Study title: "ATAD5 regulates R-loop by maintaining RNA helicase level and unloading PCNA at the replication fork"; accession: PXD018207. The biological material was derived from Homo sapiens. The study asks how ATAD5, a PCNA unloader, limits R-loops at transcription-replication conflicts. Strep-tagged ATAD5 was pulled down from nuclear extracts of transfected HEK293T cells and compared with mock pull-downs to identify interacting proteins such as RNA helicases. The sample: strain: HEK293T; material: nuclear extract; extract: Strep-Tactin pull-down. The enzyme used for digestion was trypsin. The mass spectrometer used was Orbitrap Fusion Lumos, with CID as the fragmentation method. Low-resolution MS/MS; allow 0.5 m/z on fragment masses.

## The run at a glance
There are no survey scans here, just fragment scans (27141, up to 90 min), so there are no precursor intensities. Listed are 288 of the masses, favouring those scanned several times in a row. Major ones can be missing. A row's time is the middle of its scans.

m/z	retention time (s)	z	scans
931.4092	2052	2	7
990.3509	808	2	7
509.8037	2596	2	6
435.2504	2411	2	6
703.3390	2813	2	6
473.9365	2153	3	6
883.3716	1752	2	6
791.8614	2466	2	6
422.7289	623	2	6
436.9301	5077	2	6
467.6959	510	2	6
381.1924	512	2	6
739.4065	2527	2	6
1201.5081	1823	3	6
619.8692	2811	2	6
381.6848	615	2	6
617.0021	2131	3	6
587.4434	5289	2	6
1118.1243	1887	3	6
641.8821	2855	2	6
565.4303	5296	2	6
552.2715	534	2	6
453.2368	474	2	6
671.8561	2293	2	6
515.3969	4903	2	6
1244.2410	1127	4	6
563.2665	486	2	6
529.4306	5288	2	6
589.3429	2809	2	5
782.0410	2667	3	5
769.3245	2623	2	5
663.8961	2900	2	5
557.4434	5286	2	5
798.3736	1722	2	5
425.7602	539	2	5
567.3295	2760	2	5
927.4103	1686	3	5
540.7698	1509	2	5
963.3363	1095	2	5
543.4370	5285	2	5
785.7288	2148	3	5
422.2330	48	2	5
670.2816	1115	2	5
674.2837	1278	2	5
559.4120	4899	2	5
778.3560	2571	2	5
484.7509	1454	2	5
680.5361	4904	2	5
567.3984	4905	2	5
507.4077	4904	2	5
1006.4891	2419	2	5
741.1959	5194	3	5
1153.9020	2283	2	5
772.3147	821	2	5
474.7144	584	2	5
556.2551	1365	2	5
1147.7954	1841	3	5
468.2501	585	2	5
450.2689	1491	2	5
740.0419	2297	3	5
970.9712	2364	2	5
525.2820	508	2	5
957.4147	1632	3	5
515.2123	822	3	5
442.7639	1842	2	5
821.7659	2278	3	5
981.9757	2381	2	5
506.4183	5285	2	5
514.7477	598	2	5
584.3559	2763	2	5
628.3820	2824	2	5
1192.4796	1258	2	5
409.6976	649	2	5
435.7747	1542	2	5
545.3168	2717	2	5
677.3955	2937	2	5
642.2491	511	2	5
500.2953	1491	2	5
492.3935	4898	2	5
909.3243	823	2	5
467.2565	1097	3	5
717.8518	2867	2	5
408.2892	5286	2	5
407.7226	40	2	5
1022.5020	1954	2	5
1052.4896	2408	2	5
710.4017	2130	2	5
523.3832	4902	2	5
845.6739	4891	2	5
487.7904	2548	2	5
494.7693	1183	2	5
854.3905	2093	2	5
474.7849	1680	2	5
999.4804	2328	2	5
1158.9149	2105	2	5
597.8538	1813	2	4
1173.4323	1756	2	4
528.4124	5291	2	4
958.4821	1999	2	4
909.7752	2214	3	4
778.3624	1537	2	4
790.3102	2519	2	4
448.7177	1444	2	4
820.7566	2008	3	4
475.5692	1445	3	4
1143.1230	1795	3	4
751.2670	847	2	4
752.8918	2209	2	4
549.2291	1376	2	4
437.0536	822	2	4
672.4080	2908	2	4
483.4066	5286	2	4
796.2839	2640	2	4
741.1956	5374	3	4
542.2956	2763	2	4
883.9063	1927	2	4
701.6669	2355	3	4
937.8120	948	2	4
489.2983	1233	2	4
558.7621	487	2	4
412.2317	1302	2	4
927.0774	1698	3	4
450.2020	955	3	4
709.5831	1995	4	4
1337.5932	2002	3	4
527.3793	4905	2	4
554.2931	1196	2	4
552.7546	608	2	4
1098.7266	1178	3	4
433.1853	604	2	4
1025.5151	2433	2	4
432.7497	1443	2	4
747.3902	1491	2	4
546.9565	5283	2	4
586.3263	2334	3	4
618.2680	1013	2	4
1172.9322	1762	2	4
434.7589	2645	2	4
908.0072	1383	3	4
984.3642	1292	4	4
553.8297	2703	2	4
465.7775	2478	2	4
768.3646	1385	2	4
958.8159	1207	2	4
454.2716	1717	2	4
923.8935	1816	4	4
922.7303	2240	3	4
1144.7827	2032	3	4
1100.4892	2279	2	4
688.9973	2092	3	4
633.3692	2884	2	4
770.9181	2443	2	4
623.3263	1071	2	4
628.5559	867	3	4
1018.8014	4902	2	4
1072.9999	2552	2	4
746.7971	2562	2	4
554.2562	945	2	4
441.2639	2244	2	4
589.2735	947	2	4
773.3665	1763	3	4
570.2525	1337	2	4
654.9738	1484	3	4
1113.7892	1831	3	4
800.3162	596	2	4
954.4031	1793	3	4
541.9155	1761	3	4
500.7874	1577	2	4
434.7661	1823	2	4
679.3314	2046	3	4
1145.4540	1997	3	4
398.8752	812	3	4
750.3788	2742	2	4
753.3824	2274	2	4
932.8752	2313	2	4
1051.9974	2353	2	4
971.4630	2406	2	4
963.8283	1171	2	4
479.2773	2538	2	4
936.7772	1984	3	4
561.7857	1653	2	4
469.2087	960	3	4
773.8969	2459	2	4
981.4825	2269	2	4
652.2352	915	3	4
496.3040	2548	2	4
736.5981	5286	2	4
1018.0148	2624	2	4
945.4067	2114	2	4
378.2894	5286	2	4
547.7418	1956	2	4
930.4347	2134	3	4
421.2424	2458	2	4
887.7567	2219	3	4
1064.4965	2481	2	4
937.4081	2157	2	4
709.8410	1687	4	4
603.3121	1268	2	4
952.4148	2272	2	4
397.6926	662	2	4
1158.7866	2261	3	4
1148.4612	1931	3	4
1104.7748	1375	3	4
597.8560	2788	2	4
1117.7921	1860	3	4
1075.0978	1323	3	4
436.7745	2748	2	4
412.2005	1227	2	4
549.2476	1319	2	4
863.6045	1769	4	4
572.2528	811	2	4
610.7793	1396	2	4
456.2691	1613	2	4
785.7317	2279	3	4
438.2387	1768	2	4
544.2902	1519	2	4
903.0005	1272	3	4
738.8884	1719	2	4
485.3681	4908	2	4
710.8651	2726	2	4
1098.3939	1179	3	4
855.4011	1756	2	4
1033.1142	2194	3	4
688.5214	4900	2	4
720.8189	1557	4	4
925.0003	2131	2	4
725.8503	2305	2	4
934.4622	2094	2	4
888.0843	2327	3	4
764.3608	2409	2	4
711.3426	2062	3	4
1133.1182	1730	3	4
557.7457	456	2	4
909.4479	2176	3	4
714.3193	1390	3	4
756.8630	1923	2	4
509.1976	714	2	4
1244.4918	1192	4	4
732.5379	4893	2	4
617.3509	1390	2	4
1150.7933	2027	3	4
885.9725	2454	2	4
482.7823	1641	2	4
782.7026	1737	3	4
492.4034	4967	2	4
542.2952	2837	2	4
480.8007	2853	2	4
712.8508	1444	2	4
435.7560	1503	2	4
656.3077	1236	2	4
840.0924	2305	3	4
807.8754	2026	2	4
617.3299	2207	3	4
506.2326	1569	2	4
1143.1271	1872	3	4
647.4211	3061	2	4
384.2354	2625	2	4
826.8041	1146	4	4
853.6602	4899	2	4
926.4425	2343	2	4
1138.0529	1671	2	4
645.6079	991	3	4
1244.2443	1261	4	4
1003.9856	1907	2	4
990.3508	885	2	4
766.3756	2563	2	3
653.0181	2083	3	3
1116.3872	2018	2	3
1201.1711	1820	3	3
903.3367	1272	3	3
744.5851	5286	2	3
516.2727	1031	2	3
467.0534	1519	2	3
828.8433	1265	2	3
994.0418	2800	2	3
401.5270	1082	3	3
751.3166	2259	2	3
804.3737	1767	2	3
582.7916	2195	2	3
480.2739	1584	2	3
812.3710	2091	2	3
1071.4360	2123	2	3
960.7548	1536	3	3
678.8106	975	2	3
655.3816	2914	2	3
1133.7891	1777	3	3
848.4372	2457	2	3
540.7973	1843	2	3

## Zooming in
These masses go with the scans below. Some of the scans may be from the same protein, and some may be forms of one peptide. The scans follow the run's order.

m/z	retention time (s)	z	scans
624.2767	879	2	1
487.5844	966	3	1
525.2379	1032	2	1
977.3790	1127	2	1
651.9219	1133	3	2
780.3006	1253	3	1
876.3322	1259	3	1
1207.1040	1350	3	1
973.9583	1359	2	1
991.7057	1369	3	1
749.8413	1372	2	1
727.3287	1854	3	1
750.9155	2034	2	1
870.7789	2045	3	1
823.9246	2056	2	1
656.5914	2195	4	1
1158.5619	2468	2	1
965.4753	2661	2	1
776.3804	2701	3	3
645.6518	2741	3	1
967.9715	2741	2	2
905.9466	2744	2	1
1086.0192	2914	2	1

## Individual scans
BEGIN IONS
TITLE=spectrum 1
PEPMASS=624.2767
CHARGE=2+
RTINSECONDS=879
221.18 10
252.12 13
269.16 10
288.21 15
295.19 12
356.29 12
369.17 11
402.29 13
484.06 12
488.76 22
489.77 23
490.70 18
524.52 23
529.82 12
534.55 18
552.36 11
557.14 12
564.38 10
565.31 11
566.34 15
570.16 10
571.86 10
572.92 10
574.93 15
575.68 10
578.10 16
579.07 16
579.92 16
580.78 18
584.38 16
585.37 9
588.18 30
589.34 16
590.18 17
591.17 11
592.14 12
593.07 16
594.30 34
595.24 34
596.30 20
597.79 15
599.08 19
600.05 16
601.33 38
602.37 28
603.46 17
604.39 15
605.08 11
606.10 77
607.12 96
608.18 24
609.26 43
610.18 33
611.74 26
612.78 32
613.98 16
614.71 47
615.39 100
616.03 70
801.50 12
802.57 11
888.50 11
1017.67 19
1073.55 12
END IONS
Putative peptide: VTAGNHC[+47.9847]DNLR, 0.45; else something unlisted, 0.55
From: Keratin, type II cuticular Hb2 (KRT82, Q9NSB4) (or a close relative), a common contaminant, if the peptide is right
Fragment assignments: 615.39 = precursor-18^2, 488.76 = y8^2, 574.93 = y10^2, 288.21 = y2, 402.29 = y3, 1073.55 = b10

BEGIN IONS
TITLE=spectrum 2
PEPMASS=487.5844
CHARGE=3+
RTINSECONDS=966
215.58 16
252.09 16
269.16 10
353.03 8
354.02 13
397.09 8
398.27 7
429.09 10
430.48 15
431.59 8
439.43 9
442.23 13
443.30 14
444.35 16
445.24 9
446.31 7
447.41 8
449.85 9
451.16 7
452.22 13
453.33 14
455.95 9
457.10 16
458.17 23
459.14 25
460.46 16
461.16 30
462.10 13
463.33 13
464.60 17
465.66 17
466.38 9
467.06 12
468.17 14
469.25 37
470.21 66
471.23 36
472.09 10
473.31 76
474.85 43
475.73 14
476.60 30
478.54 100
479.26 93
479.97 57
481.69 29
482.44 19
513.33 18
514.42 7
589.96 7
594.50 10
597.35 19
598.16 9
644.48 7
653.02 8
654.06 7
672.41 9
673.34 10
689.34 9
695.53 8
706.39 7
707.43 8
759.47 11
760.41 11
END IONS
Putative peptide: RQLDC[+57.0215]VSGDRVR, 0.90
From: Keratin, type II cuticular Hb2 (KRT82, Q9NSB4) (or a close relative), a common contaminant
Fragment assignments: 474.85 = y8^2, 481.69 = precursor-18^3, 513.33 = b4, 430.48 = b7^2 or y3, 594.50 = b10^2, 673.34 = b5, 689.34 = y6, 653.02 = y11^2, 514.42 = b4 M+1

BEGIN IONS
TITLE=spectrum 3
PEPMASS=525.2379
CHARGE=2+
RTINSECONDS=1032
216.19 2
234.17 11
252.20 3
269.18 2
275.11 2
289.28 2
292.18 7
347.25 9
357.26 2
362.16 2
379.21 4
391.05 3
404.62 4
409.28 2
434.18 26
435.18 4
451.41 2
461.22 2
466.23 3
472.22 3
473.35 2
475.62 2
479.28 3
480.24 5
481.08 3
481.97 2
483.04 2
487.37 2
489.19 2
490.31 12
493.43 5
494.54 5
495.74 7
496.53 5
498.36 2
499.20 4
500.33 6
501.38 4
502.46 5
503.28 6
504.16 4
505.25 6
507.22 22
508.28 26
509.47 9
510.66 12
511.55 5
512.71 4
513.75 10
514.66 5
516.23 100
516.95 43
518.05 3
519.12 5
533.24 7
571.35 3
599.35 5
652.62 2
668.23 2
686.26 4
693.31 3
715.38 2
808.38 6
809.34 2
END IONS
Putative peptide: QLDC[+57.0215]VSGDR, 0.99
From: Keratin, type II cuticular Hb2 (KRT82, Q9NSB4) (or a close relative), a common contaminant
Fragment assignments: 516.23 = precursor-18^2, 434.18 = y4, 347.25 = y3 or y6^2, 533.24 = y5, 808.38 = y7, 435.18 = y4 M+1, 686.26 = b6-17, 499.20 = b4-18, 693.31 = y6, 357.26 = b3, 809.34 = y7 M+1

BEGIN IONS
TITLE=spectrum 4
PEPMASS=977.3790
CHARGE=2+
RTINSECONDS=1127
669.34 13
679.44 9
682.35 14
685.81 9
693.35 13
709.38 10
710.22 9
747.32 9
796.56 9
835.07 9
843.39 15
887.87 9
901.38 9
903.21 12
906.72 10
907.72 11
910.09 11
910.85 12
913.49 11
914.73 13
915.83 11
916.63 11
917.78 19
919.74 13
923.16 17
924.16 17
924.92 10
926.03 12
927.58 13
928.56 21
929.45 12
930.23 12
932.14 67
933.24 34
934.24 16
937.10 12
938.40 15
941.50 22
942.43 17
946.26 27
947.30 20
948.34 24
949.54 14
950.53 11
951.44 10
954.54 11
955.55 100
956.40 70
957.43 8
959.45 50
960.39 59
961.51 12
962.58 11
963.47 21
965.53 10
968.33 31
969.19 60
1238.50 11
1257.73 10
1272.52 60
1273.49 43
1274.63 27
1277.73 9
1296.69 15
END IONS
Putative peptide: TTC[+57.0215]YRPSC[+57.0215]C[+57.0215]VSSC[+57.0215]C[+57.0215]R, 0.40; else something unlisted, 0.60
Fragment assignments: 969.19 = precursor-17^2, 1272.52 = y10, 1273.49 = y10 M+1, 968.33 = precursor-18^2, 682.35 = b5, 669.34 = y5, 796.56 = y12^2

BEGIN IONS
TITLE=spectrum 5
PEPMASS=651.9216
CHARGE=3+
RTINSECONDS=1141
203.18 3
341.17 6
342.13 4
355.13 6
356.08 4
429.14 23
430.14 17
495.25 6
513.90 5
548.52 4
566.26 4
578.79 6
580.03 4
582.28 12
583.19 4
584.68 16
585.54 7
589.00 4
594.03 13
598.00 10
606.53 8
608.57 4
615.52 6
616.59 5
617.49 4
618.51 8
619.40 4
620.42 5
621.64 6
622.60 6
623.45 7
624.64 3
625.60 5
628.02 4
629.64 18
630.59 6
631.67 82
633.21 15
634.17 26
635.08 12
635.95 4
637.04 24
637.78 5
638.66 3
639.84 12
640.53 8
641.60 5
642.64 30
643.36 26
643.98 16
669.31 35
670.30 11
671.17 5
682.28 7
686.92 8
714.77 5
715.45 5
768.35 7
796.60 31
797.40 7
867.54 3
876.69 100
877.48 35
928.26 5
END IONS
Putative peptide: TTC[+57.0215]YRPSC[+57.0215]C[+57.0215]VSSC[+57.0215]C[+57.0215]R, 0.90
Fragment assignments: 876.69 = y13^2, 669.31 = y5, 796.60 = y12^2, 643.36 = b10^2, 634.17 = b10-18^2, 637.04 = y10^2, 584.68 = b9-18^2 or y13^3, 594.03 = b9^2, 582.28 = y4, 670.30 = y5 M+1, 686.92 = b11^2, 682.28 = b5, 768.35 = y6, 495.25 = y3, 714.77 = y11^2, 513.90 = b8^2, 928.26 = y7, 583.19 = y4 M+1, 203.18 = b2

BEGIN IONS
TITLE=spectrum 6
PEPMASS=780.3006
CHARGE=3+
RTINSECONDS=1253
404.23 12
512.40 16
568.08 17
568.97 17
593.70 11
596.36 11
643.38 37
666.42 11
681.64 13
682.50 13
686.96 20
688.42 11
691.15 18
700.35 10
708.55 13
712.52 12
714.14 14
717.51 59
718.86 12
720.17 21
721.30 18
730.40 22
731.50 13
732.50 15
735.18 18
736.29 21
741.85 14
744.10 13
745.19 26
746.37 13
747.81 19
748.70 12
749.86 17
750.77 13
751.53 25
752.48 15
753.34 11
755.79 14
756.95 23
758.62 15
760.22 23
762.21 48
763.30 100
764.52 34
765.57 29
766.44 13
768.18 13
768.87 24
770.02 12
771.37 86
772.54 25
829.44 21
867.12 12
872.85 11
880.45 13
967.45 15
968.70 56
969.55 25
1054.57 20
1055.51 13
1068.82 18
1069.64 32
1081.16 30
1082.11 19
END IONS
Putative peptide: TTYC[+57.0215]RPSC[+57.0215]C[+57.0215]VSSC[+57.0215]C[+57.0215]RPQC[+57.0215], 0.99
From: Keratin-associated protein 4-11 (KRTAP4-11, Q9BYQ6) (or a close relative), a common contaminant
Fragment assignments: 968.70 = b15^2, 643.38 = b10^2, 1081.16 = b17^2, 730.40 = b12^2, 829.44 = y13^2, 720.17 = y5, 686.96 = b11^2, 1054.57 = y8, 1068.82 = y16^2, 967.45 = y7, 880.45 = y6, 1055.51 = y8 M+1, 404.23 = y3, 593.70 = b9^2

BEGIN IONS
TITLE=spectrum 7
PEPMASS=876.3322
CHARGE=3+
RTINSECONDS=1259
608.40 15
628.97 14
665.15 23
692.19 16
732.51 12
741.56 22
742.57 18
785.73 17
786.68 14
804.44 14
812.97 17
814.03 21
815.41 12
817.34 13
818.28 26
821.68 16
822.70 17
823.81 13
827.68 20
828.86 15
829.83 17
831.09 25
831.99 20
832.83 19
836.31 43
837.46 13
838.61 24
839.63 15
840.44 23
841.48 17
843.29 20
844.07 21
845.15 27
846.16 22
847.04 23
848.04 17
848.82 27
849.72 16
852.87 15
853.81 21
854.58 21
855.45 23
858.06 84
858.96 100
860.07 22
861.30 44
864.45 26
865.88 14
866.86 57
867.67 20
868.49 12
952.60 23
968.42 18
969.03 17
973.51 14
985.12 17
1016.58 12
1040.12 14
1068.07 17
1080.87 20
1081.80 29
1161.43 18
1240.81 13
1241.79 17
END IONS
Putative peptide: TTYC[+57.0215]RPSC[+57.0215]C[+57.0215]VSSC[+57.0215]C[+57.0215]RPQC[+57.0215]C[+57.0215]Q, 0.35; else something unlisted, 0.65
From: Keratin-associated protein 4-11 (KRTAP4-11, Q9BYQ6) (or a close relative), a common contaminant, if the peptide is right
Fragment assignments: 1080.87 = b17^2, 968.42 = b15^2, 692.19 = y5, 973.51 = y15^2

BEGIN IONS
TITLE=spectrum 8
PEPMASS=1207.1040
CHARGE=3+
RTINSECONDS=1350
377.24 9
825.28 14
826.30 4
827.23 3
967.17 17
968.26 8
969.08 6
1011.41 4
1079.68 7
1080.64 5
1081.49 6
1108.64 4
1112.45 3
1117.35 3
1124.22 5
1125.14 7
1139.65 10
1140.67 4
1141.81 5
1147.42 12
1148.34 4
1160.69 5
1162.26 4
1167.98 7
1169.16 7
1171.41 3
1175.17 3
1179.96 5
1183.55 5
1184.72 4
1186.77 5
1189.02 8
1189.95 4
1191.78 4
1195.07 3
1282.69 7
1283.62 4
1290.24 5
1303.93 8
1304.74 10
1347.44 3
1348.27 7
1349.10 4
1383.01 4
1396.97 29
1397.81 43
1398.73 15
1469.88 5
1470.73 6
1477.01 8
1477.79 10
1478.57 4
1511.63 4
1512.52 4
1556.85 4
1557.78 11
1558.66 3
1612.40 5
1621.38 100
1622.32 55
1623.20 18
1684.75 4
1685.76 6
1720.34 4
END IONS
Putative peptide: TTYC[+57.0215]RPSC[+57.0215]C[+57.0215]VSSC[+57.0215]C[+57.0215]RPQC[+57.0215]C[+57.0215]QSVC[+57.0215]C[+57.0215]QPTC[+57.0215], 0.90
From: Keratin-associated protein 4-11 (KRTAP4-11, Q9BYQ6) (or a close relative), a common contaminant
Fragment assignments: 1397.81 = b22^2, 825.28 = y6, 1304.74 = b20^2, 1477.79 = b23^2, 1139.65 = y9, 377.24 = y3, 1011.41 = y8, 1140.67 = y9 M+1, 1684.75 = y13, 826.30 = y6 M+1

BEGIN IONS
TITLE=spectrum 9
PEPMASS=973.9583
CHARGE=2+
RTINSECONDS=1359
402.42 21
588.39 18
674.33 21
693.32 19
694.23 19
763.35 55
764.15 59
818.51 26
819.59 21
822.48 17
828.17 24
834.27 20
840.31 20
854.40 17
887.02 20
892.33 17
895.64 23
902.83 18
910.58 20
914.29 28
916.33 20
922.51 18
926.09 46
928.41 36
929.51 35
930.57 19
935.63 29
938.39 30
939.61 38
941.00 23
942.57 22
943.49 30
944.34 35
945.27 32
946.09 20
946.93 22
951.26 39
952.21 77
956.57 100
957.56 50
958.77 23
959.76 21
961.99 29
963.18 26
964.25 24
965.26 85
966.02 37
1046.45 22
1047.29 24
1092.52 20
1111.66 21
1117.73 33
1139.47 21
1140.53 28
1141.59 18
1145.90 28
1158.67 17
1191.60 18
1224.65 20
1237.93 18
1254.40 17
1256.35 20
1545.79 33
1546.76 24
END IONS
Putative peptide: YEELRVTAGNHC[+57.0215]DNLR, 0.90
From: Keratin, type II cuticular Hb2 (KRT82, Q9NSB4) (or a close relative), a common contaminant
Fragment assignments: 965.26 = precursor-18^2, 763.35 = y13^2, 928.41 = y7, 1545.79 = b13, 1140.53 = y10-17, 828.17 = y14^2, 1546.76 = b13 M+1, 674.33 = b5-17, 402.42 = y3, 1139.47 = y10-18, 1256.35 = y11, 887.02 = b15^2, 1141.59 = y10-17 M+1, 892.33 = y15^2

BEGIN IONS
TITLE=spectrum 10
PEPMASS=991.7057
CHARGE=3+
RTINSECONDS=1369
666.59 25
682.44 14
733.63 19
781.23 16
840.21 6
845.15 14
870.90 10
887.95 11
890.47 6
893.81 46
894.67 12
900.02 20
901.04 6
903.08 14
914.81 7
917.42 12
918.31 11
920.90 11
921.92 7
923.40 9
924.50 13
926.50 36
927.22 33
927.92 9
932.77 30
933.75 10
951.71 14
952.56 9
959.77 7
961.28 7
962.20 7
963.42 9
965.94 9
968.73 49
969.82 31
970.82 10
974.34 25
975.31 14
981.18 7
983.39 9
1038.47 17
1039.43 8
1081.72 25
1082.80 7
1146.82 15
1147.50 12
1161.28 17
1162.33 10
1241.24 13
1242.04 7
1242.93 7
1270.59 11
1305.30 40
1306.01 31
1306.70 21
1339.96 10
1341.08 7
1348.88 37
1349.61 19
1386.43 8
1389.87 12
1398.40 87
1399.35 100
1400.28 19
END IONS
Against scan 6, this peptide measures about 634.22 Da heavier. Shared peaks include scan 6's b15^2. Shifted by that mass, divided by the ion's charge: that scan's b17^2 to 1398.40 (b22^2 here), y3 to 1038.47 (y8 here), y13^2 to 1146.82 (y18^2 here).
Putative peptide: TTYC[+57.0215]RPSC[+57.0215]C[+57.0215]VSSC[+57.0215]C[+57.0215]RPQC[+57.0215]C[+57.0215]QSVC[+57.0215], 0.99
From: Keratin-associated protein 4-11 (KRTAP4-11, Q9BYQ6) (or a close relative), a common contaminant
Fragment assignments: 1398.40 = b22^2, 968.73 = b15^2, 1305.30 = b20^2, 1348.88 = b21^2, 932.77 = b22^3, 974.34 = y15^2, 1038.47 = y8, 1161.28 = b18^2, 1146.82 = y18^2, 845.15 = y13^2, 682.44 = b5, 1241.24 = b19^2, 923.40 = y7-18, 1039.43 = y8 M+1, 1386.43 = y21^2, 890.47 = b14^2

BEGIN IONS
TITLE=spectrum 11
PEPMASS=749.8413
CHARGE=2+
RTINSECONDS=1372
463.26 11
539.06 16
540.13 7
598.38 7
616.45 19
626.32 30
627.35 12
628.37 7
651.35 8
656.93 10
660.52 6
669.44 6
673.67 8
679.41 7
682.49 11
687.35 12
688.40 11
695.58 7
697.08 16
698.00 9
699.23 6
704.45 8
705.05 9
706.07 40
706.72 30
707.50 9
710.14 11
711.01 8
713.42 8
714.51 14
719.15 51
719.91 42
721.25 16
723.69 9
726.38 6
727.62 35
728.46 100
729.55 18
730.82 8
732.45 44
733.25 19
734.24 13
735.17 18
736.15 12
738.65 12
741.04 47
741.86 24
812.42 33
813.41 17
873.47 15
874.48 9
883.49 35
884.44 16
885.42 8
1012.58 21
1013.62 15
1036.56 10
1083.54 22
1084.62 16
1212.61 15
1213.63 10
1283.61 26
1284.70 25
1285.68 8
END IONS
Putative peptide: SKAEAEAWYQC[+57.0215]R, 0.99
From: Keratin, type II cuticular Hb2 (KRT82, Q9NSB4) (or a close relative), a common contaminant
Fragment assignments: 741.04 = precursor-18^2, 883.49 = y6, 812.42 = y5, 626.32 = y4, 1283.61 = y10, 1284.70 = y10 M+1, 1083.54 = y8, 1012.58 = y7, 616.45 = b6, 813.41 = y5 M+1, 884.44 = y6 M+1, 1084.62 = y8 M+1, 1013.62 = y7 M+1, 873.47 = b8, 1212.61 = y9, 627.35 = y4 M+1, 687.35 = b7, 463.26 = y3, 1213.63 = y9 M+1, 1036.56 = b9, 874.48 = b8 M+1, 598.38 = b6-18, 669.44 = b7-18

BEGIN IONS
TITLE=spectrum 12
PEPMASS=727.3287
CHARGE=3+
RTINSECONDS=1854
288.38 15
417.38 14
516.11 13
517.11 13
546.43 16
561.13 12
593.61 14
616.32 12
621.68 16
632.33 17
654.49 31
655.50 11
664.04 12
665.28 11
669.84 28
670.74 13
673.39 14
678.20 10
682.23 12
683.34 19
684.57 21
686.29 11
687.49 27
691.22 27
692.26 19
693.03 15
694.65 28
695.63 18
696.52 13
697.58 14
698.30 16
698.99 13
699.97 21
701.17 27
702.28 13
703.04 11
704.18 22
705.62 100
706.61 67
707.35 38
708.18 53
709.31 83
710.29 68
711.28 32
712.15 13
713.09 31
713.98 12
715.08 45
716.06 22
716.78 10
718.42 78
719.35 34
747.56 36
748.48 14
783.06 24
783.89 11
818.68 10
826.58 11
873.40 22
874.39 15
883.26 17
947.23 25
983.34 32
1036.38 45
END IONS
Against scan 11, this peptide measures about 681.30 Da heavier. Shared peaks include scan 11's b6, b7, b8 and b9.
Putative peptide: SKAEAEAWYQC[+47.9847]RYEELR, 0.85; else something unlisted, 0.15
From: Keratin, type II cuticular Hb2 (KRT82, Q9NSB4) (or a close relative), a common contaminant
Fragment assignments: 709.31 = y5, 1036.38 = b9, 747.56 = y10^2, 983.34 = y15^2, 654.49 = y9^2, 687.49 = b7, 947.23 = b15^2 or y14^2, 783.06 = y11^2, 873.40 = b8, 883.26 = y13^2, 546.43 = y4, 288.38 = y2, 874.39 = b8 M+1, 417.38 = y3, 616.32 = b6

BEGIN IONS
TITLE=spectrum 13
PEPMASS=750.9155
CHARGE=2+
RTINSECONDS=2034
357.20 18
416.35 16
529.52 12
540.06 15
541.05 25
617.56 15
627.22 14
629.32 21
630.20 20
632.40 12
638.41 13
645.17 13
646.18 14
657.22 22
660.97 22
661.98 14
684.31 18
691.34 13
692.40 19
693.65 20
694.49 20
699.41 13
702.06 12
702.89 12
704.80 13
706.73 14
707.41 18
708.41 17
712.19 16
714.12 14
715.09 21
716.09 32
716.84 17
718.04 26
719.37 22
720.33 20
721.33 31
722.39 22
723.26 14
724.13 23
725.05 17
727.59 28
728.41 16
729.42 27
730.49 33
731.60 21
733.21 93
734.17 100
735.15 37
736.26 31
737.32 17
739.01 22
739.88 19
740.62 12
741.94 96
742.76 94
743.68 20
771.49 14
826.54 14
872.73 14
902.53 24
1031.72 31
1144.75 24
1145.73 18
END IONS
Putative peptide: NEILEMNKLIQR, 0.99
From: Keratin, type II cuticular Hb2 (KRT82, Q9NSB4) (or a close relative), a common contaminant
Fragment assignments: 741.94 = precursor-18^2, 730.49 = b6, 1031.72 = y8, 902.53 = y7, 1144.75 = y9, 1145.73 = y9 M+1, 357.20 = b3, 416.35 = y3, 771.49 = y6, 826.54 = b7-18, 529.52 = y4

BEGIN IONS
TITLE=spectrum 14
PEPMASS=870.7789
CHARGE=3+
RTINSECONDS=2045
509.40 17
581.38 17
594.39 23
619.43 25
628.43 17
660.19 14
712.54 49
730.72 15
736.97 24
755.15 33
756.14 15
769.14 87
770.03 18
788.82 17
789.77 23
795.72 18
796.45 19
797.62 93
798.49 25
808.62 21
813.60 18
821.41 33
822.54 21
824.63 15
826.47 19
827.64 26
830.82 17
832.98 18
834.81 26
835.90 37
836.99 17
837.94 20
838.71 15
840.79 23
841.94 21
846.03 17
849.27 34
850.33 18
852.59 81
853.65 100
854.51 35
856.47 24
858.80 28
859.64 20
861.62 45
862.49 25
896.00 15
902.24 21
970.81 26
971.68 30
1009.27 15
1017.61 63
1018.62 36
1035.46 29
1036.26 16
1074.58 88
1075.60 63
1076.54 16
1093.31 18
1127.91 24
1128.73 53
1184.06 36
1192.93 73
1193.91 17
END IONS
Putative peptide: LLEGEEHRLC[+57.0215]EGIGPVNISVSSSK, 0.99
From: Keratin, type II cuticular Hb2 (KRT82, Q9NSB4) (or a close relative), a common contaminant
Fragment assignments: 797.62 = b14^2, 1074.58 = y11, 769.14 = b13^2, 1192.93 = y22^2, 1017.61 = y10, 1075.60 = y11 M+1, 712.54 = b12^2, 1018.62 = y10 M+1, 821.41 = y8, 970.81 = y18^2, 619.43 = b10^2, 594.39 = y6 or y12^2, 822.54 = y8 M+1, 902.24 = y17^2, 509.40 = y10^2, 846.03 = b15^2, 1009.27 = b18^2

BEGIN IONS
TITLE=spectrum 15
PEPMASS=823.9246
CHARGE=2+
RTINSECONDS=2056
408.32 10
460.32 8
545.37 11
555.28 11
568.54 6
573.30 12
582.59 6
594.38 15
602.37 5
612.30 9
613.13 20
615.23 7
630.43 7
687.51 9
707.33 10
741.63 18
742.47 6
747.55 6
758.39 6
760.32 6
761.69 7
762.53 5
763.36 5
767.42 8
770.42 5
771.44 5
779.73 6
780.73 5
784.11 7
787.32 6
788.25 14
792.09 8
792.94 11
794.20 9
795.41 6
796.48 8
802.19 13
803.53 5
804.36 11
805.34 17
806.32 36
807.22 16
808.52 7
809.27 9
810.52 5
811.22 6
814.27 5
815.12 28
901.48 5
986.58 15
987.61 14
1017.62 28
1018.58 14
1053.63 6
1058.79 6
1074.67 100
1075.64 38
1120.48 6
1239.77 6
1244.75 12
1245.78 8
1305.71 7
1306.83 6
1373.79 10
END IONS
Putative peptide: LC[+57.0215]EGIGPVNISVSSSK, 0.99
From: Keratin, type II cuticular Hb2 (KRT82, Q9NSB4) (or a close relative), a common contaminant
Fragment assignments: 1074.67 = y11, 1075.64 = y11 M+1, 815.12 = precursor-18^2, 1017.62 = y10, 594.38 = y6, 1018.58 = y10 M+1, 573.30 = b5, 1244.75 = y13, 555.28 = b5-18, 545.37 = a5, 707.33 = y7, 408.32 = y4, 1373.79 = y14, 687.51 = y14^2, 612.30 = b6-18, 767.42 = y15^2, 1245.78 = y13 M+1, 460.32 = b4, 808.52 = b8-18, 630.43 = b6, 1053.63 = b10, 1239.77 = b12, 803.53 = y8-18, 602.37 = a6

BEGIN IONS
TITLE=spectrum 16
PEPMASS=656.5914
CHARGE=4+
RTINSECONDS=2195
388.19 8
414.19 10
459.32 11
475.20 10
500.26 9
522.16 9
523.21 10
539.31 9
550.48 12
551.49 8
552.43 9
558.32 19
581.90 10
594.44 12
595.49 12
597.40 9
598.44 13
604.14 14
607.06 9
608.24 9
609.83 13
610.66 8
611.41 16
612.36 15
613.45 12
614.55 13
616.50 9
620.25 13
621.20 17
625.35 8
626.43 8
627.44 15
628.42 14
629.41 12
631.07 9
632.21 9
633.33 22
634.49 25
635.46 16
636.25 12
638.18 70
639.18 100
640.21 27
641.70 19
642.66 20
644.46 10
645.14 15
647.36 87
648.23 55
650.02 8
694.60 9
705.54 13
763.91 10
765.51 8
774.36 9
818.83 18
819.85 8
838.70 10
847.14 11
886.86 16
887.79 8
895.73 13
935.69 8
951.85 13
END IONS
Putative peptide: [+42.0106]-KYEEELSLRPC[+57.0215]VENEFVALKK, 0.50; else something unlisted, 0.50
From: Keratin, type II cuticular Hb2 (KRT82, Q9NSB4) (or a close relative), a common contaminant, if the peptide is right
Fragment assignments: 558.32 = y5, 705.54 = y6, 895.73 = y15^2 or b14^2, 459.32 = y4, 644.46 = b10^2, 838.70 = b13^2, 388.19 = y3

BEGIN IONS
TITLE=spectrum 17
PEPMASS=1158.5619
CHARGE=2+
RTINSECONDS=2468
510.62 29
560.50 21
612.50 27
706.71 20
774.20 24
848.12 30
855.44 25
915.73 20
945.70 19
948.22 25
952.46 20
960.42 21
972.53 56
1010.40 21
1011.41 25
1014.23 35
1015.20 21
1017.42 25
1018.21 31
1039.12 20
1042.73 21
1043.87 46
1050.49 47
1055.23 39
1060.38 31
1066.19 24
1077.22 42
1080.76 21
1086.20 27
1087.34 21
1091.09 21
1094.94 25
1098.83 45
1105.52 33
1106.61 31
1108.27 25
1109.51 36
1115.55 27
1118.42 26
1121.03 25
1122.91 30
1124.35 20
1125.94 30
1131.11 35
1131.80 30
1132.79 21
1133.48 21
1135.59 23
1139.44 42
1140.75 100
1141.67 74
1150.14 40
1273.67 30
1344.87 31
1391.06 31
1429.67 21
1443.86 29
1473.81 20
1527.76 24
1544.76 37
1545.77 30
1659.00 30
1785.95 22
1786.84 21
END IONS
Putative peptide: C[+57.0215]KLEGAIAEAEQQGEAALNDAK, 0.90
From: Keratin, type II cuticular Hb2 (KRT82, Q9NSB4) (or a close relative), a common contaminant
Fragment assignments: 972.53 = b9, 1043.87 = b10, 1544.76 = y15, 1344.87 = y13, 1545.77 = y15 M+1, 1273.67 = y12, 1527.76 = y15-17, 1785.95 = y18, 560.50 = y5, 1786.84 = y18 M+1, 1473.81 = y14

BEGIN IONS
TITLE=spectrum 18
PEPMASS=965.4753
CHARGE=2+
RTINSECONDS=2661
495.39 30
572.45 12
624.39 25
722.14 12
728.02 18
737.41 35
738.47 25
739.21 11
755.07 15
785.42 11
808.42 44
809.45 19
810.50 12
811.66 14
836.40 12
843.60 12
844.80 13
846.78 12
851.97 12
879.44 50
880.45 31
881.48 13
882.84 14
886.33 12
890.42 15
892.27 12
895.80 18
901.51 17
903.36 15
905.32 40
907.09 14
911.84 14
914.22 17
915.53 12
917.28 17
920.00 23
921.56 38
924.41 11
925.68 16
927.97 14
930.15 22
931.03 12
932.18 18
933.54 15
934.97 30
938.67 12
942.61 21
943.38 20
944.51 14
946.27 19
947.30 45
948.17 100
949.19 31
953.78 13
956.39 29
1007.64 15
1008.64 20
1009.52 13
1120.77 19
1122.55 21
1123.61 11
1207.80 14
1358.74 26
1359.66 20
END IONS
Putative peptide: LESELC[+47.9847]SLQAALEGYKK, 0.90
From: Keratin, type II cuticular Hb2 (KRT82, Q9NSB4) (or a close relative), a common contaminant
Fragment assignments: 879.44 = y8, 808.42 = y7, 737.41 = y6, 880.45 = y8 M+1, 495.39 = y4, 956.39 = precursor-18^2, 1358.74 = y12, 624.39 = y5, 1122.55 = b10, 1359.66 = y12 M+1, 809.45 = y7 M+1, 1120.77 = y10, 1007.64 = y9, 1207.80 = y11, 572.45 = b5, 1123.61 = b10 M+1

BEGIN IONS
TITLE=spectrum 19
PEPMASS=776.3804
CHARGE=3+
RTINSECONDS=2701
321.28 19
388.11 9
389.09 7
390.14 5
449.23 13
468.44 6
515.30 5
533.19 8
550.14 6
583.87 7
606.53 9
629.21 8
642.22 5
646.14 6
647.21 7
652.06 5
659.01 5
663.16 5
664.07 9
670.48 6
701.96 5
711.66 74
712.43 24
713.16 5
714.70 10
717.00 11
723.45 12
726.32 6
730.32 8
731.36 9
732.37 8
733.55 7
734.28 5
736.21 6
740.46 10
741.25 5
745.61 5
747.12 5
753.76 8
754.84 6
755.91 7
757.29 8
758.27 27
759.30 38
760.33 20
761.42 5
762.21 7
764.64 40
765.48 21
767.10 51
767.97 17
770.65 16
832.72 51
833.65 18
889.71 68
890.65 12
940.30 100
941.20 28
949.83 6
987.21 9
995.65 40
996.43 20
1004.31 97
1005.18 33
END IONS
Putative peptide: C[+57.0215]C[+57.0215]QTNIEPIFEGYISALRR, 0.99
From: Keratin, type II cuticular Hb2 (KRT82, Q9NSB4) (or a close relative), a common contaminant
Fragment assignments: 940.30 = y16^2, 1004.31 = y17^2, 711.66 = y12^2, 889.71 = y15^2, 832.72 = y14^2, 759.30 = b6-18, 760.33 = b6-18 M+1, 770.65 = precursor-18^3, 449.23 = b3, 664.07 = b5, 606.53 = y10^2, 533.19 = b4-17 or y9^2, 647.21 = b5-17, 550.14 = b4, 646.14 = b5-18, 663.16 = y11^2, 515.30 = y4

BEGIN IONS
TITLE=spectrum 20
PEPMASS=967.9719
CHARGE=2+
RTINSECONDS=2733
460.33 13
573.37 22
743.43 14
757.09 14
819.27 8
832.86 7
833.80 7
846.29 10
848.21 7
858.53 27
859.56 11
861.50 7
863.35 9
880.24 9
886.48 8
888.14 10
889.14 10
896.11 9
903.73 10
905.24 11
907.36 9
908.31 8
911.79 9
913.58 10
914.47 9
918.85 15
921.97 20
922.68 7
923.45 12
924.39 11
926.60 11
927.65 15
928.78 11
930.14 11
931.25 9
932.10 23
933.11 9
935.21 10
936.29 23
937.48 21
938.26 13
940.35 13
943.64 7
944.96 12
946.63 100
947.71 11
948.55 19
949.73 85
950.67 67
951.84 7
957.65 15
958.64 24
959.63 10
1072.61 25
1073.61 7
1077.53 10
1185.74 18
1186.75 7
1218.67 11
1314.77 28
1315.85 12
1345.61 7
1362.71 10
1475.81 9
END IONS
Putative peptide: M[+15.9949]DNSR[+0.9840]ELDVDGIIAEIK, 0.90
From: Keratin, type II cuticular Hb2 (KRT82, Q9NSB4) (or a close relative), a common contaminant
Fragment assignments: 1314.77 = y12, 858.53 = y8, 1072.61 = y10, 573.37 = y5, 1185.74 = y11, 957.65 = y9, 743.43 = y7, 460.33 = y4, 1315.85 = y12 M+1, 859.56 = y8 M+1, 1077.53 = b9, 1362.71 = b12, 846.29 = b7-17, 863.35 = b7, 1475.81 = b13, 1073.61 = y10 M+1, 1186.75 = y11 M+1, 1345.61 = b12-17

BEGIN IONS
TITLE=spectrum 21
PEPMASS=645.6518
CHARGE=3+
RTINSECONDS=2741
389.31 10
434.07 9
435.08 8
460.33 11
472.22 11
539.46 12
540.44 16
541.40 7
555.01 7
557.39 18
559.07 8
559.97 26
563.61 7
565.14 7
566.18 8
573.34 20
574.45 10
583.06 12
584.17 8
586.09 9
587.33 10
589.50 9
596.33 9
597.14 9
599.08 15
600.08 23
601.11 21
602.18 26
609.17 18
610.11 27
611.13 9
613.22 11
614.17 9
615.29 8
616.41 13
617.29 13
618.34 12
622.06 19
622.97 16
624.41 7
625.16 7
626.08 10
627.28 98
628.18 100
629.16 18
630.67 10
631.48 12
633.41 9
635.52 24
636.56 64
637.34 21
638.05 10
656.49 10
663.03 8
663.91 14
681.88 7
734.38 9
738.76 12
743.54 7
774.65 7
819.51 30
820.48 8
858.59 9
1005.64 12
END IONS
Putative peptide: M[+15.9949]DN[+0.9840]SRELDVDGIIAEIK, 0.15; else M[+15.9949]DNSR[+0.9840]ELDVDGIIAEIK, 0.10; else something unlisted, 0.75
The peaks do not settle the modification site.
From: Keratin, type II cuticular Hb2 (KRT82, Q9NSB4) (or a close relative), a common contaminant, if the peptide is right
Fragment assignments under the best match: 573.34 = y5, 539.46 = b9^2, 460.33 = y4, 389.31 = y3, 858.59 = y8, 625.16 = b11^2, 681.88 = b12^2, 743.54 = y7

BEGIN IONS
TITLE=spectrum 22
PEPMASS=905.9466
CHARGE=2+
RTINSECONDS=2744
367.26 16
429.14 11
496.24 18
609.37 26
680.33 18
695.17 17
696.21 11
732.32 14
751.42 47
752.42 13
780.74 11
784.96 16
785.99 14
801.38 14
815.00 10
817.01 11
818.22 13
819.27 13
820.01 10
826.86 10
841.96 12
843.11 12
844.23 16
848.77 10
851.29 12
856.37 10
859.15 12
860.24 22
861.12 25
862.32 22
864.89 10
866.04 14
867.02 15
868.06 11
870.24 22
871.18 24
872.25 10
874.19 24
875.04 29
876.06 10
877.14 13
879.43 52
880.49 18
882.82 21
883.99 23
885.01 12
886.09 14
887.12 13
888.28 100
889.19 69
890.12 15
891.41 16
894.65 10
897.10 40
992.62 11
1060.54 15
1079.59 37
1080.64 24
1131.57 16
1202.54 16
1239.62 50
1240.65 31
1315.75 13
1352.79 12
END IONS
Putative peptide: LESELC[+57.0215]SLQAALEGYK, 0.99
From: Keratin, type II cuticular Hb2 (KRT82, Q9NSB4) (or a close relative), a common contaminant
Fragment assignments: 879.43 = y8, 1239.62 = y11, 751.42 = y7, 897.10 = precursor-18^2, 1079.59 = y10, 1240.65 = y11 M+1, 609.37 = y5, 1080.64 = y10 M+1, 680.33 = y6, 880.49 = y8 M+1, 496.24 = y4, 1202.54 = b11, 784.96 = y14^2, 367.26 = y3, 1131.57 = b10, 1060.54 = b9, 732.32 = b6, 801.38 = b7-18, 752.42 = y7 M+1, 1315.75 = b12, 1352.79 = y12, 992.62 = y9

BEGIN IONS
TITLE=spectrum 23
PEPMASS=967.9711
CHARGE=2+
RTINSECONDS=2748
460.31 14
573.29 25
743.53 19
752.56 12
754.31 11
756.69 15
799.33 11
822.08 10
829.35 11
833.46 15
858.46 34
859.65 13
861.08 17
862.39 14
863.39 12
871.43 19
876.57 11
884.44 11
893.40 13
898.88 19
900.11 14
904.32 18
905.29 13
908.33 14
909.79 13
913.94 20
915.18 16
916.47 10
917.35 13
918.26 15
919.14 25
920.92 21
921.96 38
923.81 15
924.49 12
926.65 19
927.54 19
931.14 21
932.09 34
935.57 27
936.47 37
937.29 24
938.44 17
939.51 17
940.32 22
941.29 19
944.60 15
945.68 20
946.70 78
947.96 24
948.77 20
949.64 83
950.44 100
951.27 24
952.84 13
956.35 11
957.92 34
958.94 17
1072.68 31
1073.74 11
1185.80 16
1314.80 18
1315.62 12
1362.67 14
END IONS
The same precursor as scan 20 and at about the same time. Shared peaks include that scan's y4, y5, y7, y8, y9, y10, y11 and y12.
Putative peptide: M[+15.9949]DNSR[+0.9840]ELDVDGIIAEIK, 0.95; else M[+15.9949]DN[+0.9840]SRELDVDGIIAEIK, 0.05
The peaks do not settle the modification site.
From: Keratin, type II cuticular Hb2 (KRT82, Q9NSB4) (or a close relative), a common contaminant
Fragment assignments under the best match: 858.46 = y8, 957.92 = y9, 1072.68 = y10, 573.29 = y5, 743.53 = y7, 1314.80 = y12, 1185.80 = y11, 460.31 = y4, 1362.67 = b12, 859.65 = y8 M+1, 1315.62 = y12 M+1, 1073.74 = y10 M+1

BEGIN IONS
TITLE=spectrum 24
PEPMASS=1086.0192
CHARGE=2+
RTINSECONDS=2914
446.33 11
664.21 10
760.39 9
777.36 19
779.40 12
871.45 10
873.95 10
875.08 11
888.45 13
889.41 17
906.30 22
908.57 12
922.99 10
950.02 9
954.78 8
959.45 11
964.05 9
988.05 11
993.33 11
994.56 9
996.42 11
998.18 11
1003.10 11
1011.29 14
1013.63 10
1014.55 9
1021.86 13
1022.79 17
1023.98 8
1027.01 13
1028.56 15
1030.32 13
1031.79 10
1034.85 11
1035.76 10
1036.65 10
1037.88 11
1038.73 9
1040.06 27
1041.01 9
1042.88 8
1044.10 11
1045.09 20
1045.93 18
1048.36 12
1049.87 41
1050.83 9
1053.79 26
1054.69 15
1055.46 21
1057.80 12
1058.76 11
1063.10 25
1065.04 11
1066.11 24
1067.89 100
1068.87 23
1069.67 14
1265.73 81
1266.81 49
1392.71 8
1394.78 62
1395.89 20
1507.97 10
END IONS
Putative peptide: C[+57.0215]C[+57.0215]QTNIEPIFEGYISALR, 0.90
From: Keratin, type II cuticular Hb2 (KRT82, Q9NSB4) (or a close relative), a common contaminant
Fragment assignments: 1265.73 = y11, 1394.78 = y12, 1266.81 = y11 M+1, 906.30 = b7, 1055.46 = y9, 1395.89 = y12 M+1, 777.36 = b6, 889.41 = b7-17, 888.45 = b7-18, 779.40 = y7, 908.57 = y8, 446.33 = y4, 664.21 = b5, 1507.97 = y13, 760.39 = b6-17, 1392.71 = b11

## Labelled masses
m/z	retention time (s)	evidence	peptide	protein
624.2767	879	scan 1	VTAGNHC[+47.9847]DNLR (only a guess)	KRT82 (or a close relative), a contaminant, if the peptide is right
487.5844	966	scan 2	RQLDC[+57.0215]VSGDRVR	KRT82 (or a close relative), a contaminant
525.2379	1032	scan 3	QLDC[+57.0215]VSGDR	KRT82 (or a close relative), a contaminant
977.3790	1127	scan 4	TTC[+57.0215]YRPSC[+57.0215]C[+57.0215]VSSC[+57.0215]C[+57.0215]R (only a guess)	-
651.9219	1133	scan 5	TTC[+57.0215]YRPSC[+57.0215]C[+57.0215]VSSC[+57.0215]C[+57.0215]R	-
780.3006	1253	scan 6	TTYC[+57.0215]RPSC[+57.0215]C[+57.0215]VSSC[+57.0215]C[+57.0215]RPQC[+57.0215]	KRTAP4-11 (or a close relative), a contaminant
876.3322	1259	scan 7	TTYC[+57.0215]RPSC[+57.0215]C[+57.0215]VSSC[+57.0215]C[+57.0215]RPQC[+57.0215]C[+57.0215]Q (only a guess)	KRTAP4-11 (or a close relative), a contaminant, if the peptide is right
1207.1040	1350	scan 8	TTYC[+57.0215]RPSC[+57.0215]C[+57.0215]VSSC[+57.0215]C[+57.0215]RPQC[+57.0215]C[+57.0215]QSVC[+57.0215]C[+57.0215]QPTC[+57.0215]	KRTAP4-11 (or a close relative), a contaminant
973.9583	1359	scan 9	YEELRVTAGNHC[+57.0215]DNLR	KRT82 (or a close relative), a contaminant
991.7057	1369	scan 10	TTYC[+57.0215]RPSC[+57.0215]C[+57.0215]VSSC[+57.0215]C[+57.0215]RPQC[+57.0215]C[+57.0215]QSVC[+57.0215]	KRTAP4-11 (or a close relative), a contaminant
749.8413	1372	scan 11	SKAEAEAWYQC[+57.0215]R	KRT82 (or a close relative), a contaminant
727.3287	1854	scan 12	SKAEAEAWYQC[+47.9847]RYEELR	KRT82 (or a close relative), a contaminant
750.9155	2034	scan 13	NEILEMNKLIQR	KRT82 (or a close relative), a contaminant
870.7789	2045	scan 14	LLEGEEHRLC[+57.0215]EGIGPVNISVSSSK	KRT82 (or a close relative), a contaminant
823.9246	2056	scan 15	LC[+57.0215]EGIGPVNISVSSSK	KRT82 (or a close relative), a contaminant
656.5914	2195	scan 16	[+42.0106]-KYEEELSLRPC[+57.0215]VENEFVALKK (only a guess)	KRT82 (or a close relative), a contaminant, if the peptide is right
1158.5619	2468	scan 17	C[+57.0215]KLEGAIAEAEQQGEAALNDAK	KRT82 (or a close relative), a contaminant
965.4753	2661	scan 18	LESELC[+47.9847]SLQAALEGYKK	KRT82 (or a close relative), a contaminant
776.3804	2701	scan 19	C[+57.0215]C[+57.0215]QTNIEPIFEGYISALRR	KRT82 (or a close relative), a contaminant
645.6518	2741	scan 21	M[+15.9949]DN[+0.9840]SRELDVDGIIAEIK (only a guess)	KRT82 (or a close relative), a contaminant, if the peptide is right
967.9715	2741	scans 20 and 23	M[+15.9949]DNSR[+0.9840]ELDVDGIIAEIK (site uncertain)	KRT82 (or a close relative), a contaminant
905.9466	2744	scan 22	LESELC[+57.0215]SLQAALEGYK	KRT82 (or a close relative), a contaminant
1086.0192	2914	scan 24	C[+57.0215]C[+57.0215]QTNIEPIFEGYISALR	KRT82 (or a close relative), a contaminant

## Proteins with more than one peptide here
- Scans 2, 3, 9, 11, 12, 13, 14, 15, 17, 18, 19, 20, 22, 23 and 24: 14 peptides of Keratin, type II cuticular Hb2 (KRT82, Q9NSB4), a common contaminant. These scans cover residues 160-206, 277-293, 303-330, 334-345, 358-379 and 423-446 of its 513 residues. Scans 1, 16 and 21 may belong here too.
- Scans 6, 8 and 10: 3 peptides of Keratin-associated protein 4-11 (KRTAP4-11, Q9BYQ6), a common contaminant. These scans cover residues 37-64 of its 195 residues. Scan 7 may belong here too.